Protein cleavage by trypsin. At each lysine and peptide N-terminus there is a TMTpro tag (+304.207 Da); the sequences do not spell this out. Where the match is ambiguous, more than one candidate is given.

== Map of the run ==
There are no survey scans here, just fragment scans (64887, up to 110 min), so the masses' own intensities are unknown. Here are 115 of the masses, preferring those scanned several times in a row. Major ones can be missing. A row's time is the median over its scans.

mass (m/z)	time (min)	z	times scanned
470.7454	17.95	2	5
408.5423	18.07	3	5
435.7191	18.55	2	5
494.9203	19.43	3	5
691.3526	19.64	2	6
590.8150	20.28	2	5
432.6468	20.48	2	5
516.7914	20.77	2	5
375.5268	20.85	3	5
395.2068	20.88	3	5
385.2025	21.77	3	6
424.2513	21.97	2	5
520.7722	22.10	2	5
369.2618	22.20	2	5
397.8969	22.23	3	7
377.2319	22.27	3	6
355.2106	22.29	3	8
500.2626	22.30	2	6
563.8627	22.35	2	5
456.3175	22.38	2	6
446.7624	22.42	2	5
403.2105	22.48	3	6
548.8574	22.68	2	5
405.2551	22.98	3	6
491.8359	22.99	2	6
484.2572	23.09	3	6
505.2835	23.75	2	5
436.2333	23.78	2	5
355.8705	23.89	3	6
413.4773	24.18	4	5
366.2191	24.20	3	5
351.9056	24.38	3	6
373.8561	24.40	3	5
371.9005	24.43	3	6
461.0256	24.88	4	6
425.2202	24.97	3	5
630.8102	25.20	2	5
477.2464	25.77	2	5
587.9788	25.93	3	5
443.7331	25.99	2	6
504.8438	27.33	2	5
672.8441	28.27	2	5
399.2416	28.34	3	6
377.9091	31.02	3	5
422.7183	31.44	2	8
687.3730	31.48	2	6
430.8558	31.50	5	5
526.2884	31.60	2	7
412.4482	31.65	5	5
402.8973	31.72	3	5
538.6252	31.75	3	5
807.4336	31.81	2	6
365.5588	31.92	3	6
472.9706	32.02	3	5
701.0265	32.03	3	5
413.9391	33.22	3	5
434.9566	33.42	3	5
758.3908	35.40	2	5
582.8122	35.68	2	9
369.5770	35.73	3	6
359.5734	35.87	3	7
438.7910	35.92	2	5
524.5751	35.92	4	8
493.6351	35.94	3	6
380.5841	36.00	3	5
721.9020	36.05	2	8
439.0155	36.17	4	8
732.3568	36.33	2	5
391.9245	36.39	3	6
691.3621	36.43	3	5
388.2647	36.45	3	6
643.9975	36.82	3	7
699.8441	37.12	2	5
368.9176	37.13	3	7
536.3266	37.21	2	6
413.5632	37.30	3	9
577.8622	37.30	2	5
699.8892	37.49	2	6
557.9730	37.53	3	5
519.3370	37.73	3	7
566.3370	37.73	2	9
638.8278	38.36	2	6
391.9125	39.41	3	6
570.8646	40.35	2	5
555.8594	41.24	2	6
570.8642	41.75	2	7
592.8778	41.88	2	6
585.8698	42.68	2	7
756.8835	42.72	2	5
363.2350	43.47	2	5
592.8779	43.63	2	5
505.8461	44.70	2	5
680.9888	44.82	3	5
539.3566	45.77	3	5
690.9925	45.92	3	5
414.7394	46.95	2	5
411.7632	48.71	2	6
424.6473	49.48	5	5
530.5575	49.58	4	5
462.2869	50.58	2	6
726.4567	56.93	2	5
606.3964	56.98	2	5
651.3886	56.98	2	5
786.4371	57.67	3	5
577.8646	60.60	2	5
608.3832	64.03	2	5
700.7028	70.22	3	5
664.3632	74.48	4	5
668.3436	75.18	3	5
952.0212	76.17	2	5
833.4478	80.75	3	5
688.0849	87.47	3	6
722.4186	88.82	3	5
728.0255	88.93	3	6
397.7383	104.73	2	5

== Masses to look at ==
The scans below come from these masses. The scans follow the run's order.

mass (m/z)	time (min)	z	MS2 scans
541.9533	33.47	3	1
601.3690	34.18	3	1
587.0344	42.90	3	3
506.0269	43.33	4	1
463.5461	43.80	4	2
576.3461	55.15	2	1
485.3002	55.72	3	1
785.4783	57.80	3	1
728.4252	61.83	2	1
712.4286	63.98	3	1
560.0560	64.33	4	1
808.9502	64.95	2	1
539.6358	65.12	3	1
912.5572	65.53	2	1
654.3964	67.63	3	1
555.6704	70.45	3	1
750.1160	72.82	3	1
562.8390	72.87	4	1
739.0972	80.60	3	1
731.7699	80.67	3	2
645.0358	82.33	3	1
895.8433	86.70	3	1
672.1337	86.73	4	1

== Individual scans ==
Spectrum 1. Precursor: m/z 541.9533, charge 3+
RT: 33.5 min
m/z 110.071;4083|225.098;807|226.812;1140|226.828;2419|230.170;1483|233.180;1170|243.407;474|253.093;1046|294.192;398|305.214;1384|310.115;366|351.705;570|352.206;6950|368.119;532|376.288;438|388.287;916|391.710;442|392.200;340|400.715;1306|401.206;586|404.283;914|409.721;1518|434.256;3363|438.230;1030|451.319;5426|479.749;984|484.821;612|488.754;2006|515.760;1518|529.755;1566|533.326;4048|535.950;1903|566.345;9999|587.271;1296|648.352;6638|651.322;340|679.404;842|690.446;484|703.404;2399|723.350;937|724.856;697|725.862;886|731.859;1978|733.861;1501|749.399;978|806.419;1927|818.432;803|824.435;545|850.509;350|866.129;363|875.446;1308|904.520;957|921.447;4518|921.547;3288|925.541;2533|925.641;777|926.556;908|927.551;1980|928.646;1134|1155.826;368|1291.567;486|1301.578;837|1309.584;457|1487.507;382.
Peptide candidates:
* EVDTGN[Deamidated]HDK | firm, 99%
Marked peaks: 110.071: H immonium | 225.098: internal N[Deamidated]H-CO | 253.093: internal N[Deamidated]H | 305.214: cleaved tag | 310.115: internal GN[Deamidated]H | 352.206: y3 2+ | 368.119: internal N[Deamidated]HD | 400.715: y4-H2O 2+ | 401.206: y4-NH3 2+ | 409.721: y4 2+ | 434.256: b1 | 438.230: y5 2+ | 451.319: y1 | 479.749: y6-H2O 2+ | 488.754: y6 2+ | 529.755: b7 2+ | 533.326: b2 | 535.950: parent-H2O 3+ | 566.345: y2 | 587.271: b8 2+ | 648.352: b3 | 703.404: y3 | 749.399: b4 | 806.419: b5 | 818.432: y4 | 875.446: y5 | 921.447: b6

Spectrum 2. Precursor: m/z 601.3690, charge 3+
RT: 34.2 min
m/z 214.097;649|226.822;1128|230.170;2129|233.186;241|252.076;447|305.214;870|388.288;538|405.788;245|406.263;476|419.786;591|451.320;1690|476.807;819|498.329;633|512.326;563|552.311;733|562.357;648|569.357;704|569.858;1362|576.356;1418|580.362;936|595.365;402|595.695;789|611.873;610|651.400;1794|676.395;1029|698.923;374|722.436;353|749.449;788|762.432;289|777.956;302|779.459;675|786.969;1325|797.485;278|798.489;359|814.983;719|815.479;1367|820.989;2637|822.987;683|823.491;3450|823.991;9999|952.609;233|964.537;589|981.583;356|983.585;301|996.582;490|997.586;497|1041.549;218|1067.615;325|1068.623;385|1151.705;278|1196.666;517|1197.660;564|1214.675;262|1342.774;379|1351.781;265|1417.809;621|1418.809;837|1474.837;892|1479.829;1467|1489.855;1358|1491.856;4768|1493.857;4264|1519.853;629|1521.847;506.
Peptide candidates:
* TKNAQAEK | firm, 99%
Marked peaks: 305.214: cleaved tag | 406.263: b1 | 419.786: b2 2+ | 451.320: y1 | 476.807: b3 2+ | 512.326: b4 2+ | 562.357: y2-H2O | 576.356: b5 2+ | 580.362: y2 | 595.365: parent-H2O 3+ | 595.695: parent-NH3 3+ | 611.873: b6 2+ | 651.400: y3 | 676.395: b7 2+ | 698.923: y7 2+ | 762.432: y4-NH3 | 779.459: y4 | 952.609: b3 | 964.537: y6 | 1151.705: b5 | 1351.781: b7

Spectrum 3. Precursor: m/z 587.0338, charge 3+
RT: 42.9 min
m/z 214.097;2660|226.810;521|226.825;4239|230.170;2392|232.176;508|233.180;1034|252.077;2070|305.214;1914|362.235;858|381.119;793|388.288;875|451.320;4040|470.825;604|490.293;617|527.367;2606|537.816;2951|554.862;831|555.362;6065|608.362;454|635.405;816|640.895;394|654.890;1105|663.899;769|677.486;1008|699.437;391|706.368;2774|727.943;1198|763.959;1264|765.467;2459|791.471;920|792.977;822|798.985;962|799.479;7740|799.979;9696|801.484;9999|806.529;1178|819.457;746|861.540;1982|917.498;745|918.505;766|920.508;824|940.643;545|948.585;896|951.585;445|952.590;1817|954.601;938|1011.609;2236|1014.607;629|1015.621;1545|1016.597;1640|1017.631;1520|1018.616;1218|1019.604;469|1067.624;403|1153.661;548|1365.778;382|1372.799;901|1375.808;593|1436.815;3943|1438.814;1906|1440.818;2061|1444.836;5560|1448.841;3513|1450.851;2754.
Peptide candidates:
* GQTDLGKK | good, 90%
Marked peaks: 305.214: cleaved tag | 362.235: b1 | 451.320: y1 | 470.825: y3 2+ | 490.293: b2 | 527.367: y4 2+ | 635.405: y6 2+ | 654.890: b7 2+ | 699.437: y7 2+ | 706.368: b4 | 819.457: b5 | 940.643: y3

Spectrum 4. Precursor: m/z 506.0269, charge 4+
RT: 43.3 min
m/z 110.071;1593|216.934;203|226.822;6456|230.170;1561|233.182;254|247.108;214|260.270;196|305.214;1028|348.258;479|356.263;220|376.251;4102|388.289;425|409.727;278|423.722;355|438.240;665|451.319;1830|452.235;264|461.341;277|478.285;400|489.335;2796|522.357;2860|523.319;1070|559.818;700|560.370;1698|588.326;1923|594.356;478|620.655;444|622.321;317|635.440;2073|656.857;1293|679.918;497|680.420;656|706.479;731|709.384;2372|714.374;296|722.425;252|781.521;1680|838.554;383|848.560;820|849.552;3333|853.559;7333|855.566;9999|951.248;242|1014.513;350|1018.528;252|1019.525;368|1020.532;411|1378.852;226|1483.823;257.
Peptide candidates:
* AFADHGYKGQYR | firm, 99%
Marked peaks: 110.071: H immonium | 305.214: cleaved tag | 348.258: a1 | 376.251: b1 | 423.722: b5 2+ | 438.240: y8 3+ | 452.235: b6 2+ | 478.285: y5 2+ | 523.319: b2 | 559.818: y6 2+ | 588.326: y7 2+ | 594.356: b3 | 656.857: y8 2+ | 709.384: b4 | 714.374: y9 2+

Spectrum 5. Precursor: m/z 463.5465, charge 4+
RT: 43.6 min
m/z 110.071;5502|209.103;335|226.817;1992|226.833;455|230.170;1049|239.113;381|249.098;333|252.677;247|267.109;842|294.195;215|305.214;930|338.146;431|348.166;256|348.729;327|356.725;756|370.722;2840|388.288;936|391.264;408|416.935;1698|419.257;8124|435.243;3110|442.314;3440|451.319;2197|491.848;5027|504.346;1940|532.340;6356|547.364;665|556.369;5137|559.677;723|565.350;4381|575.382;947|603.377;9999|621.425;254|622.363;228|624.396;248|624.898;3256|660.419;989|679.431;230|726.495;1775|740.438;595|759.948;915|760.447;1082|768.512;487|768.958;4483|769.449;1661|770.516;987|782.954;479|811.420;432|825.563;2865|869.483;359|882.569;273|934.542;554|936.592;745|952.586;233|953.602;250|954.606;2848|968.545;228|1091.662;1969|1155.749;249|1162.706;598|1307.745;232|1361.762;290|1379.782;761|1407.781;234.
Peptide candidates:
* NIAHQ[Deamidated]VKK | firm, 99%
Marked peaks: 110.071: H immonium | 209.103: internal AH | 239.113: internal HQ[Deamidated]-CO | 267.109: internal HQ[Deamidated] | 305.214: cleaved tag | 338.146: internal AHQ[Deamidated] | 370.722: b4 2+ | 391.264: a1 | 416.935: y5 3+ | 419.257: b1 | 435.243: b5 2+ | 442.314: y2 2+ | 451.319: y1 | 491.848: y3 2+ | 504.346: a2 | 532.340: b2 | 556.369: y4 2+ | 575.382: a3 | 603.377: b3 | 624.898: y5 2+ | 660.419: y6 2+ | 740.438: b4 | 869.483: b5 | 968.545: b6

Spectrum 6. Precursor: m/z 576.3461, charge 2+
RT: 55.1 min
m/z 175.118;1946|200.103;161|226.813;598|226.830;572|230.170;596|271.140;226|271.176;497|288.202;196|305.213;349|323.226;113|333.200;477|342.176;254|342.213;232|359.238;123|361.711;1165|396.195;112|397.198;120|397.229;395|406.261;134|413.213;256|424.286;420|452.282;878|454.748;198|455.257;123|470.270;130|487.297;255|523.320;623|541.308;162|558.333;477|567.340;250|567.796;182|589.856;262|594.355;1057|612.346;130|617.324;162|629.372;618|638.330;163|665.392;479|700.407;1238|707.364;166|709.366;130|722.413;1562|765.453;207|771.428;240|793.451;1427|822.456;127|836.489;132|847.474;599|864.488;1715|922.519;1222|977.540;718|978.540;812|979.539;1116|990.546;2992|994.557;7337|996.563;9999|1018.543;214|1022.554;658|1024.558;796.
Peptide candidates:
* FAAAGAAIR | firm, 99%
Marked peaks: 175.118: y1 | 200.103: internal AAG | 271.140: internal AAAG | 271.176: y2-NH3 | 288.202: y2 | 305.213: cleaved tag | 342.213: y3-NH3 | 359.238: y3 | 424.286: a1 | 452.282: b1 | 470.270: y5-NH3 | 487.297: y5 | 523.320: b2 | 541.308: y6-NH3 | 558.333: y6 | 567.340: parent-H2O 2+ | 594.355: b3 | 612.346: y7-NH3 | 629.372: y7 | 665.392: b4 | 700.407: y8 | 722.413: b5 | 765.453: a6 | 793.451: b6 | 836.489: a7 | 864.488: b7

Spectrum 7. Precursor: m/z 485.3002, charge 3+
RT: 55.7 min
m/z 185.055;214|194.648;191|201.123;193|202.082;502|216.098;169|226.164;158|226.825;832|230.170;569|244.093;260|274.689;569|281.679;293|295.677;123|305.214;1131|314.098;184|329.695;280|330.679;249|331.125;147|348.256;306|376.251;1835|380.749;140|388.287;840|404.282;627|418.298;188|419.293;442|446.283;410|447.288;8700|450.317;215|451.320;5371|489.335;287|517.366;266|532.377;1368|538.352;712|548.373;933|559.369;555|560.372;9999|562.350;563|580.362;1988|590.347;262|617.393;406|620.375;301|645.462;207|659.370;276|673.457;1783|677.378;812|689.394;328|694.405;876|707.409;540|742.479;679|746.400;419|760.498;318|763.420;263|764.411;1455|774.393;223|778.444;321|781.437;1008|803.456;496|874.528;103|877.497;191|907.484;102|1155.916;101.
Peptide candidates:
* AAILSNEK | firm, 99%
Marked peaks: 201.123: internal LS | 202.082: internal SN | 216.098: internal NE-CO | 226.164: y1 2+ | 244.093: internal NE | 281.679: y2-H2O 2+ | 305.214: cleaved tag | 331.125: internal SNE | 348.256: a1 | 376.251: b1 | 419.293: a2 | 447.288: b2 | 451.320: y1 | 532.377: a3 | 560.372: b3 | 562.350: y2-H2O | 580.362: y2 | 645.462: a4 | 673.457: b4 | 677.378: y3-NH3 | 694.405: y3 | 742.479: b5-H2O | 763.420: y4-H2O | 764.411: y4-NH3 | 781.437: y4 | 874.528: b6 | 877.497: y5-NH3

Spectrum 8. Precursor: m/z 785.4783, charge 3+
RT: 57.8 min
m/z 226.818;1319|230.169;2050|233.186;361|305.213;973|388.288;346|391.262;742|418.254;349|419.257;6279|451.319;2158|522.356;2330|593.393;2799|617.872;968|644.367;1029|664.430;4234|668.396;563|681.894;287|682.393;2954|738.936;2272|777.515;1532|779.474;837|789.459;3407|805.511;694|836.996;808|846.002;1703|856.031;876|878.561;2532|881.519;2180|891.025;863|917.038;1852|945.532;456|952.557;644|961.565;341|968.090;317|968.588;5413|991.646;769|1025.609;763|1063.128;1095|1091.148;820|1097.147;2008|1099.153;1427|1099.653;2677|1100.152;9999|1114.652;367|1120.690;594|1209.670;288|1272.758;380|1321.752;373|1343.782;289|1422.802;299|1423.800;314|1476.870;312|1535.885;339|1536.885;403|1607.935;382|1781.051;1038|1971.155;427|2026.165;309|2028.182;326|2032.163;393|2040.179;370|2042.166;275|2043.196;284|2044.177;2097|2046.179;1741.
Peptide candidates:
* NPQTGKEITIAAAK | firm, 99%
Marked peaks: 305.213: cleaved tag | 391.262: a1 | 419.257: b1 | 451.319: y1 | 522.356: y2 | 593.393: y3 | 617.872: b6 2+ | 644.367: b3 | 664.430: y4 | 682.393: b7 2+ | 738.936: b8 2+ | 777.515: y5 | 779.474: parent-H2O 3+ | 789.459: b9 2+ | 805.511: y10 2+ | 836.996: b10-H2O 2+ | 846.002: b10 2+ | 856.031: y11 2+ | 878.561: y6 | 881.519: b11 2+ | 917.038: b12 2+ | 945.532: internal PQTGKE | 952.557: b13 2+ | 968.588: y13 2+ | 991.646: y7 | 1120.690: y8 | 1476.870: b8

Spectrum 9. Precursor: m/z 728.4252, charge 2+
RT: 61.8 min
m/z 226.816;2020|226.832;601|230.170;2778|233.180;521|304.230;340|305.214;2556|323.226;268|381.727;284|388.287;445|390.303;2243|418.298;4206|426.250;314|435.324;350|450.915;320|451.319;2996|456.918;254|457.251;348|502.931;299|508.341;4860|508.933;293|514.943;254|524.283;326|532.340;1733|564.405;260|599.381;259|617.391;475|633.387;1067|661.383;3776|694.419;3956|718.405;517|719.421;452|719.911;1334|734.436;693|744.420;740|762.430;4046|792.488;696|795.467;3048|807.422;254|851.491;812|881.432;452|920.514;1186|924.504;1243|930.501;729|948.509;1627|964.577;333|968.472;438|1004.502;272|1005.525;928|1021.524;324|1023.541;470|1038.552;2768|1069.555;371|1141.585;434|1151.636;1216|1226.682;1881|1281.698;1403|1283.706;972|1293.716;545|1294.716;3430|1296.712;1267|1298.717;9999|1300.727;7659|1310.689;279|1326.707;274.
Peptide candidates:
* LNETWGK | firm, 99%
Marked peaks: 305.214: cleaved tag | 390.303: a1 | 418.298: b1 | 451.319: y1 | 508.341: y2 | 532.340: b2 | 633.387: a3 | 661.383: b3 | 694.419: y3 | 719.421: parent-H2O 2+ | 719.911: parent-NH3 2+ | 734.436: a4 | 744.420: b4-H2O | 762.430: b4 | 795.467: y4 | 920.514: a5 | 924.504: y5 | 930.501: b5-H2O | 948.509: b5 | 1005.525: b6 | 1021.524: y6-NH3 | 1038.552: y6

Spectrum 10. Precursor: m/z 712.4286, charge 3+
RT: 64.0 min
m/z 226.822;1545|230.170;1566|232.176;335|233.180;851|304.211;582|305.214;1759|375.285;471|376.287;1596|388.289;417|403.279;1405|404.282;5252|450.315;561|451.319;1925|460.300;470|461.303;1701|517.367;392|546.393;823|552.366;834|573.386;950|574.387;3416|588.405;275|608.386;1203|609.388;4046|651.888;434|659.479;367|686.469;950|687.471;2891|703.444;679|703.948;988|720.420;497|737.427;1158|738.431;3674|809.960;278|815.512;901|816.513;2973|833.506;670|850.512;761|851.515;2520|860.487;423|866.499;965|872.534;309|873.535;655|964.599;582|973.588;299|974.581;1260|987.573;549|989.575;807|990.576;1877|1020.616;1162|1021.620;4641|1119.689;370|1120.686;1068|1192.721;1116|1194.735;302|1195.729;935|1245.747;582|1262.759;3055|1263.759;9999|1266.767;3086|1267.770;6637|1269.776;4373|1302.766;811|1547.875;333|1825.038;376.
Peptide candidates:
* VLASGTPQELVEKR | good, 90%
Marked peaks: 304.211: y2 2+ | 305.214: cleaved tag | 376.287: a1 | 404.282: b1 | 517.367: b2 | 588.405: b3 | 651.888: y8 2+ | 809.960: y12 2+ | 833.506: b6 | 866.499: y13 2+ | 1302.766: y8 | 1547.875: y11
Likely co-fragmented peptide: VGLIEGTK (2+), giving 451.319: y1 | 461.303: b2 | 552.366: y2 | 574.387: b3 | 609.388: y3 | 687.471: b4 | 738.431: y4 | 816.513: b5 | 851.515: y5 | 873.535: b6 | 964.599: y6 | 974.581: b7 | 1021.620: y7

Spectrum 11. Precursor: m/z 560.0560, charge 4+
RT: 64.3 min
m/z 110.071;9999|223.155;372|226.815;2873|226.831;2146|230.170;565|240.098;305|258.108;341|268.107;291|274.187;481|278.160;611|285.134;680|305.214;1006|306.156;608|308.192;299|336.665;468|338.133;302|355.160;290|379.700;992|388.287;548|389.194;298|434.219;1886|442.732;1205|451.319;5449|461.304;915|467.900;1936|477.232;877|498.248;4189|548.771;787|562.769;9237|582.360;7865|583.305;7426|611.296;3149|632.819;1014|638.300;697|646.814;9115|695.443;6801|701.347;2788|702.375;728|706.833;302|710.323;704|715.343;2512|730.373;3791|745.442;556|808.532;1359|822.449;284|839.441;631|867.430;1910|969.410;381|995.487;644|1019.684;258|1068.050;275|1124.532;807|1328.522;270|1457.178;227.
Peptide candidates:
* YDFHQEPAHILMK | firm, 99%
Marked peaks: 110.071: H immonium | 240.098: internal QE-H2O | 258.108: internal QE | 285.134: internal FH | 305.214: cleaved tag | 306.156: internal PAH | 355.160: internal QEP | 434.219: b4 2+ | 451.319: y1 | 477.232: b9 3+ | 498.248: b5 2+ | 562.769: b6 2+ | 582.360: y2 | 583.305: b2 | 611.296: b7 2+ | 638.300: b8-NH3 2+ | 646.814: b8 2+ | 695.443: y3 | 702.375: a3 | 706.833: b9-NH3 2+ | 715.343: b9 2+ | 730.373: b3 | 808.532: y4 | 839.441: a4 | 867.430: b4 | 995.487: b5 | 1124.532: b6

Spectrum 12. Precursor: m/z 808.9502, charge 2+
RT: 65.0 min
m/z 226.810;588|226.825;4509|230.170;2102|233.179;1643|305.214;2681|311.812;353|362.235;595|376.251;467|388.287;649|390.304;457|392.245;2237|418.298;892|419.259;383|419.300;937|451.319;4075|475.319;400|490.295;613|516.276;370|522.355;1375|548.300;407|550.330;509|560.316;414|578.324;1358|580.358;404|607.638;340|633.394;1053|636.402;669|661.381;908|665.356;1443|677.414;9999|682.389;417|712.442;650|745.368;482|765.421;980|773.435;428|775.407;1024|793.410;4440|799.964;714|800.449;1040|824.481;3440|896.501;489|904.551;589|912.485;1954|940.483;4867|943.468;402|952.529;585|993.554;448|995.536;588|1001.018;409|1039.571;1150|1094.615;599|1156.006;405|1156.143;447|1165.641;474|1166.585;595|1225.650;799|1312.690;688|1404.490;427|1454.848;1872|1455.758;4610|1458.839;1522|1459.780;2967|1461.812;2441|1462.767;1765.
Peptide candidates:
* SWSQFPEK | firm, 99%
Marked peaks: 305.214: cleaved tag | 392.245: b1 | 451.319: y1 | 550.330: a2 | 560.316: b2-H2O | 578.324: b2 | 580.358: y2 | 665.356: b3 | 677.414: y3 | 765.421: a4 | 775.407: b4-H2O | 793.410: b4 | 824.481: y4 | 912.485: a5 | 940.483: b5 | 1039.571: y6 | 1166.585: b7 | 1225.650: y7

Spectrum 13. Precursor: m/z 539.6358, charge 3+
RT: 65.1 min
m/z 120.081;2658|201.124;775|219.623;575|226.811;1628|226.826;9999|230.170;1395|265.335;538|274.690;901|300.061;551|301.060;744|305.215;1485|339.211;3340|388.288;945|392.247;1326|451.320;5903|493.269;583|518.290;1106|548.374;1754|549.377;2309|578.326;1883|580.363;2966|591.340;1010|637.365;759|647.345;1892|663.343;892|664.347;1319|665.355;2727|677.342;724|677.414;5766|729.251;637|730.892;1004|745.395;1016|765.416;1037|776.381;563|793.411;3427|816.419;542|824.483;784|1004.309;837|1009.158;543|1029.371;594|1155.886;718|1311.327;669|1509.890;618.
Same neutral mass as scan 12, in a different charge state and at about the same time. Shared peaks include scan 12's b1, b2, b3, b4, y1, y2, y3 and y4.
Peptide candidates:
* SWSQFPEK | firm, 99%
Marked peaks: 120.081: F immonium | 305.215: cleaved tag | 339.211: y3 2+ | 392.247: b1 | 451.320: y1 | 578.326: b2 | 580.363: y2 | 637.365: a3 | 647.345: b3-H2O | 665.355: b3 | 677.414: y3 | 765.416: a4 | 793.411: b4 | 824.483: y4

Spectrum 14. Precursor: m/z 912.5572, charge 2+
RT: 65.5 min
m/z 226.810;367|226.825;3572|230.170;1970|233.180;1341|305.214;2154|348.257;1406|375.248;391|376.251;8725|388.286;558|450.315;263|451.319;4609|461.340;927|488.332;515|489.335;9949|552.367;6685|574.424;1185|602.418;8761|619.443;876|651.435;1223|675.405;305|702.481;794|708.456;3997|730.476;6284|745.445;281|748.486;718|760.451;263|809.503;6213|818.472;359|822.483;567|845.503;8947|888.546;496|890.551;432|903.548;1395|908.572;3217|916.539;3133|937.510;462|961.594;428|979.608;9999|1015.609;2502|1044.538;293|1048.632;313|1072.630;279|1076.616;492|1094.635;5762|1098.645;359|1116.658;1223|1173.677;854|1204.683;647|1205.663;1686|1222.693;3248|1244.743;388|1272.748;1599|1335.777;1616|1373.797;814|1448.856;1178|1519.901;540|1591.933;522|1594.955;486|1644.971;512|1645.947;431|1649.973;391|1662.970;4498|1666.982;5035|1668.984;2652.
Peptide candidates:
* ALIQN[Deamidated]AVTGVTK | firm, 99%
Marked peaks: 305.214: cleaved tag | 348.257: a1 | 376.251: b1 | 451.319: y1 | 461.340: a2 | 489.335: b2 | 552.367: y2 | 574.424: a3 | 602.418: b3 | 651.435: y3 | 702.481: a4 | 708.456: y4 | 730.476: b4 | 809.503: y5 | 845.503: b5 | 888.546: a6 | 903.548: parent-H2O 2+ | 908.572: y6 | 916.539: b6 | 961.594: y7-H2O | 979.608: y7 | 1015.609: b7 | 1076.616: y8-H2O | 1094.635: y8 | 1098.645: b8-H2O | 1116.658: b8 | 1173.677: b9 | 1204.683: y9-H2O | 1205.663: y9-NH3 | 1222.693: y9 | 1244.743: a10 | 1272.748: b10 | 1335.777: y10 | 1373.797: b11 | 1448.856: y11

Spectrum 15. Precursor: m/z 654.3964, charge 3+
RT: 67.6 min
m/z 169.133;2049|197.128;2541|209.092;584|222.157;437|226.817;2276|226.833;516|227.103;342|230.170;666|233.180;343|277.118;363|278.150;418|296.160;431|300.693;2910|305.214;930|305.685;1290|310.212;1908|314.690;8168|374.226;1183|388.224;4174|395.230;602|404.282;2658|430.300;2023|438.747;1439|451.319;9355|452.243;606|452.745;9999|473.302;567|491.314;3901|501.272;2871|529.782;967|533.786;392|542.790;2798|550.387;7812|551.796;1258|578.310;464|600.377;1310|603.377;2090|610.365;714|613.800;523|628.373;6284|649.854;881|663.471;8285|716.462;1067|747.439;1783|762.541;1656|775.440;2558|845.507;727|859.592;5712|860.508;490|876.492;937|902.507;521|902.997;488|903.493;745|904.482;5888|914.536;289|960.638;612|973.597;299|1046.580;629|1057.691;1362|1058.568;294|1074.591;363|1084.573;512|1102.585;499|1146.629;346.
Peptide candidates:
* VSHFEPTPVLVK | firm, 99%
Marked peaks: 169.133: internal PV-CO | 197.128: internal PV | 209.092: internal EP-H2O | 227.103: internal EP | 277.118: internal FE | 278.150: internal PTP-H2O | 296.160: internal PTP | 305.214: cleaved tag | 305.685: b3-H2O 2+ | 310.212: internal PVL | 314.690: b3 2+ | 388.224: b4 2+ | 395.230: internal PTPV | 404.282: b1 | 430.300: y5 2+ | 451.319: y1 | 452.745: b5 2+ | 473.302: b2-H2O | 491.314: b2 | 501.272: b6 2+ | 542.790: b7-H2O 2+ | 550.387: y2 | 551.796: b7 2+ | 600.377: a3 | 610.365: b3-H2O | 628.373: b3 | 649.854: b9 2+ | 663.471: y3 | 762.541: y4 | 775.440: b4 | 859.592: y5 | 876.492: a5 | 904.482: b5 | 960.638: y6 | 1057.691: y7 | 1074.591: a7 | 1084.573: b7-H2O | 1102.585: b7

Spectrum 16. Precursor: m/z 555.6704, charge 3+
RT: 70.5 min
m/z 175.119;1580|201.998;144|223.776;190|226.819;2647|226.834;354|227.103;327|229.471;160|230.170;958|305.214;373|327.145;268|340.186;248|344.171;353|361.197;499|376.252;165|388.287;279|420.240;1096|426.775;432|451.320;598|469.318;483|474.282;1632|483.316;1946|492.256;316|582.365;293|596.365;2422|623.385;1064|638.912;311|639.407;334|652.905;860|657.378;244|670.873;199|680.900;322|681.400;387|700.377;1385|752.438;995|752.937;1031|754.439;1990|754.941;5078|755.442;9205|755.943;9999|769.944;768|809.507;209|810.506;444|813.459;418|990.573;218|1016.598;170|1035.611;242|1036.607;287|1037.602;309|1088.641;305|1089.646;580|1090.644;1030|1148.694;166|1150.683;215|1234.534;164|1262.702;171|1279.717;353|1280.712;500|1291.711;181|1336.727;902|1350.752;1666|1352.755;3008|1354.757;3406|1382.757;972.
Peptide candidates:
* DKLPELWR | firm, 99%
Marked peaks: 175.119: y1 | 305.214: cleaved tag | 340.186: internal LPE | 344.171: y2-NH3 | 361.197: y2 | 420.240: b1 | 426.775: b2 2+ | 474.282: y3 | 483.316: b3 2+ | 596.365: b5 2+ | 623.385: y7 2+ | 652.905: b6 2+ | 700.377: y5 | 813.459: y6

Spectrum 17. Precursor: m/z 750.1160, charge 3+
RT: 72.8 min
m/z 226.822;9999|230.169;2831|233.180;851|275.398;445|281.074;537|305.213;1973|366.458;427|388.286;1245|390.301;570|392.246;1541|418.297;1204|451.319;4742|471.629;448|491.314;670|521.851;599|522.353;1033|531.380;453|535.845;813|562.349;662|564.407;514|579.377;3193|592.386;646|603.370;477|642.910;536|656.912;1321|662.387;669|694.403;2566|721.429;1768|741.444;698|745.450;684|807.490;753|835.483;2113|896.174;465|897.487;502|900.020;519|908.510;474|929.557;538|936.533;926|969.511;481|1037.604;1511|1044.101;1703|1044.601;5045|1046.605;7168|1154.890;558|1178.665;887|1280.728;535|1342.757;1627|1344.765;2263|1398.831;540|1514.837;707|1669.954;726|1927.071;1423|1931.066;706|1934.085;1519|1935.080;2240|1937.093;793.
Peptide candidates:
* SVFKLEEIDQK | firm, 99%
Marked peaks: 305.213: cleaved tag | 392.246: b1 | 451.319: y1 | 491.314: b2 | 535.845: b4 2+ | 562.349: y2-NH3 | 579.377: y2 | 592.386: b5 2+ | 656.912: b6 2+ | 694.403: y3 | 721.429: b7 2+ | 807.490: y4 | 835.483: b9 2+ | 936.533: y5 | 1178.665: y7 | 1669.954: b9

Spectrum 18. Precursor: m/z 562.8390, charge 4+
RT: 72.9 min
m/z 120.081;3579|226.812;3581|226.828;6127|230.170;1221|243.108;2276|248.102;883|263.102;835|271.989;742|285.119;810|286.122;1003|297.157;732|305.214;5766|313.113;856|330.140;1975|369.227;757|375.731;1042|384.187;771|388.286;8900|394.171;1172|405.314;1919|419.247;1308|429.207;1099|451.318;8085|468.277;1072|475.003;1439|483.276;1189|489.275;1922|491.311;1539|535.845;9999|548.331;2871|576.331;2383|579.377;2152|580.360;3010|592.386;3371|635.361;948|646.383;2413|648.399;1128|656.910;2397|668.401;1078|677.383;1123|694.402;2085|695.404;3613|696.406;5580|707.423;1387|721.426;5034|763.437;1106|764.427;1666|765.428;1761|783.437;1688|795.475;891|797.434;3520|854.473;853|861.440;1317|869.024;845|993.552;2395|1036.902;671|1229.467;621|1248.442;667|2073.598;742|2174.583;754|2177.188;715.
The same neutral mass as scan 17, at another charge and at about the same time. Shared peaks include scan 17's b2, b4 2+, b5 2+, b6 2+, b7 2+, y1, y2 and y3.
Peptide candidates:
* SVFKLEEIDQK | firm, 99%
Marked peaks: 120.081: F immonium | 305.214: cleaved tag | 451.318: y1 | 491.311: b2 | 535.845: b4 2+ | 579.377: y2 | 592.386: b5 2+ | 648.399: b6-NH3 2+ | 656.910: b6 2+ | 677.383: y3-NH3 | 694.402: y3 | 721.426: b7 2+

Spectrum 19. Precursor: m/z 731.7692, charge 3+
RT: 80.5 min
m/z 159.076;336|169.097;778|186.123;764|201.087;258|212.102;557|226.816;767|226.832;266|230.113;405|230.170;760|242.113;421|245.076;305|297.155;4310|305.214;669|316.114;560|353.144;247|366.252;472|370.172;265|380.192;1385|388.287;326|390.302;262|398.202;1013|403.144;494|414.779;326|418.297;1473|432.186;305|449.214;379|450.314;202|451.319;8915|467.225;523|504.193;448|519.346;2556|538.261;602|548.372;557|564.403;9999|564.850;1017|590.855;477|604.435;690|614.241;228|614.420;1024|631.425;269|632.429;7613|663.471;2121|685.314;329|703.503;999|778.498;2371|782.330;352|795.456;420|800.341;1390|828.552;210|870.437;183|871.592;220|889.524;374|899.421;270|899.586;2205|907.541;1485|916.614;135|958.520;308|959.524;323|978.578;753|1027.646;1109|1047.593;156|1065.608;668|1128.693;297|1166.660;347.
Peptide candidates:
* LTIVPAQTSAEDVLK | firm, 99%
Marked peaks: 159.076: internal SA | 169.097: internal PA | 201.087: internal AE | 212.102: internal QT-H2O | 230.113: internal QT | 245.076: internal ED | 297.155: internal PAQ | 305.214: cleaved tag | 316.114: internal AED | 390.302: a1 | 398.202: internal PAQT | 403.144: internal SAED | 418.297: b1 | 451.319: y1 | 519.346: b2 | 564.403: y2 | 604.435: a3 | 614.420: b3-H2O | 632.429: b3 | 663.471: y3 | 778.498: y4 | 828.552: b5 | 871.592: a6 | 889.524: y5-H2O | 899.586: b6 | 907.541: y5 | 978.578: y6 | 1027.646: b7 | 1047.593: y7-H2O | 1065.608: y7 | 1128.693: b8 | 1166.660: y8

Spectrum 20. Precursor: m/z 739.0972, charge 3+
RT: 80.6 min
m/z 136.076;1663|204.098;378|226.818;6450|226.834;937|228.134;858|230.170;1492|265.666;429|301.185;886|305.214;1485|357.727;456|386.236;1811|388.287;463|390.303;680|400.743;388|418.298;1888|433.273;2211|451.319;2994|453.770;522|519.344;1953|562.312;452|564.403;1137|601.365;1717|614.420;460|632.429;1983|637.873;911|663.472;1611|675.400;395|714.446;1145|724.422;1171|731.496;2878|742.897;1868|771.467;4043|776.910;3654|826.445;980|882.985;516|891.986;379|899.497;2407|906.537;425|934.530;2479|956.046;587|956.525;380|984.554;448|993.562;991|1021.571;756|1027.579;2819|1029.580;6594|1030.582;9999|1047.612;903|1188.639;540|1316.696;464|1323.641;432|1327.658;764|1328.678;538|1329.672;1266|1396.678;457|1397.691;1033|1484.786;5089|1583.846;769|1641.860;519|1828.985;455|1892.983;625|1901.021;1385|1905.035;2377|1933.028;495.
Relative to scan 19, this peptide measures about 21.98 Da heavier. Recurring here: scan 19's b1, b2, b3, y1, y2 and y3. Moved by the same mass: scan 19's y8 to 1188.639.
Peptide candidates:
* LTIVPAQTSAEDVLK and a sodium ion in place of a proton (+21.982 Da), position not fixed by the fragments | good, 90%
Marked peaks: 305.214: cleaved tag | 390.303: a1 | 400.743: y4 2+ | 418.298: b1 | 451.319: y1 | 519.344: b2 | 564.403: y2 | 614.420: b3-H2O | 632.429: b3 | 663.472: y3 | 731.496: b4 | 742.897: y11 2+ | 899.497: y14 2+ | 1188.639: y8 | 1316.696: y9 | 1484.786: y11 | 1583.846: y12

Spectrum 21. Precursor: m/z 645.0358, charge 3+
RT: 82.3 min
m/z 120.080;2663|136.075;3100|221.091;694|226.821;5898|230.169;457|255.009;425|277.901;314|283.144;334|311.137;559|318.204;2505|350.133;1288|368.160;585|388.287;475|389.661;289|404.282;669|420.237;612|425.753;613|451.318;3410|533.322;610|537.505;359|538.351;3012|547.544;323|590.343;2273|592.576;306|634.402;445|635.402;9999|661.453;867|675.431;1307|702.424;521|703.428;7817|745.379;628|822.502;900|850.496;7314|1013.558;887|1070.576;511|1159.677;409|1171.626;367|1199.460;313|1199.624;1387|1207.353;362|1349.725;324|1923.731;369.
Peptide candidates:
* DLGLFYGEVPSK | firm, 99%
Marked peaks: 120.080: F immonium | 136.075: Y immonium | 221.091: internal YG | 283.144: internal FY-CO | 311.137: internal FY | 318.204: y3 2+ | 350.133: internal YGE | 368.160: internal FYG | 420.237: b1 | 451.318: y1 | 533.322: b2 | 538.351: y2 | 590.343: b3 | 635.402: y3 | 675.431: a4 | 703.428: b4 | 822.502: a5 | 850.496: b5 | 1013.558: b6 | 1070.576: b7 | 1171.626: a8 | 1199.624: b8

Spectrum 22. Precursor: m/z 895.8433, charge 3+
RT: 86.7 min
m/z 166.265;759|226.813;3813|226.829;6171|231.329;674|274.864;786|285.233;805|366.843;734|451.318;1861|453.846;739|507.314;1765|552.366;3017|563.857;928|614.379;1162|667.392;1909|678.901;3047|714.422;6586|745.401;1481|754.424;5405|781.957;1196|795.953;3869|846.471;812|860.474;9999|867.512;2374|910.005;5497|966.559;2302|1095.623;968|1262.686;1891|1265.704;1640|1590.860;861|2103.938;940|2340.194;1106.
Peptide candidates:
* FKEITEAYEVLSDTK | firm, 99%
Marked peaks: 451.318: y1 | 507.314: b3 2+ | 552.366: y2 | 563.857: b4 2+ | 614.379: b5 2+ | 667.392: y3 | 678.901: b6 2+ | 714.422: b7 2+ | 754.424: y4 | 795.953: b8 2+ | 860.474: b9 2+ | 867.512: y5 | 910.005: b10 2+ | 1095.623: y7

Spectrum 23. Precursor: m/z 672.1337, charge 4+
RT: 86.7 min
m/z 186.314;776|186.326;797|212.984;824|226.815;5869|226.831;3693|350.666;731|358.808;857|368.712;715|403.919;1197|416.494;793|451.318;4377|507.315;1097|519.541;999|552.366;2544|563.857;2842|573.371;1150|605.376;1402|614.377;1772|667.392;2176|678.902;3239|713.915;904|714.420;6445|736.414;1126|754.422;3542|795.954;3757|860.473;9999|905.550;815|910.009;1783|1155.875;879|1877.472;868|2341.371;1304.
Same neutral mass as scan 22, at another charge and at about the same time. Shared peaks include scan 22's b7 2+, b8 2+, b9 2+, b10 2+, y1, y2, y3 and y4.
Peptide candidates:
* FKEITEAYEVLSDTK | firm, 99%
Marked peaks: 368.712: y4-H2O 2+ | 451.318: y1 | 507.315: b3 2+ | 552.366: y2 | 563.857: b4 2+ | 605.376: b5-H2O 2+ | 614.377: b5 2+ | 667.392: y3 | 678.902: b6 2+ | 714.420: b7 2+ | 736.414: y4-H2O | 754.422: y4 | 795.954: b8 2+ | 860.473: b9 2+ | 910.009: b10 2+

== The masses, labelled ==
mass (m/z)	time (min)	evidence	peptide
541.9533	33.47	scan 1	EVDTGN[Deamidated]HDK
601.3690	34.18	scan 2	TKNAQAEK
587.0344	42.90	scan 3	GQTDLGKK
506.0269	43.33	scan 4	AFADHGYKGQYR
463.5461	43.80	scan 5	NIAHQ[Deamidated]VKK
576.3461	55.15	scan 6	FAAAGAAIR
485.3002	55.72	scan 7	AAILSNEK
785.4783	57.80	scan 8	NPQTGKEITIAAAK
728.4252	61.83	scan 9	LNETWGK
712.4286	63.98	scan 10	VLASGTPQELVEKR
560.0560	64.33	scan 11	YDFHQEPAHILMK
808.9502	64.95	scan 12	SWSQFPEK
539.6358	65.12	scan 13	SWSQFPEK
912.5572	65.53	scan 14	ALIQN[Deamidated]AVTGVTK
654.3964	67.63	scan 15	VSHFEPTPVLVK
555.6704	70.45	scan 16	DKLPELWR
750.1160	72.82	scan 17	SVFKLEEIDQK
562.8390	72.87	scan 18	SVFKLEEIDQK
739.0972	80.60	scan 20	LTIVPAQTSAEDVLK with a sodium ion in place of a proton (+21.982 Da) (unlocalised)
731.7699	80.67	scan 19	LTIVPAQTSAEDVLK
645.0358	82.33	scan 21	DLGLFYGEVPSK
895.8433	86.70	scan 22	FKEITEAYEVLSDTK
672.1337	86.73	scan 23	FKEITEAYEVLSDTK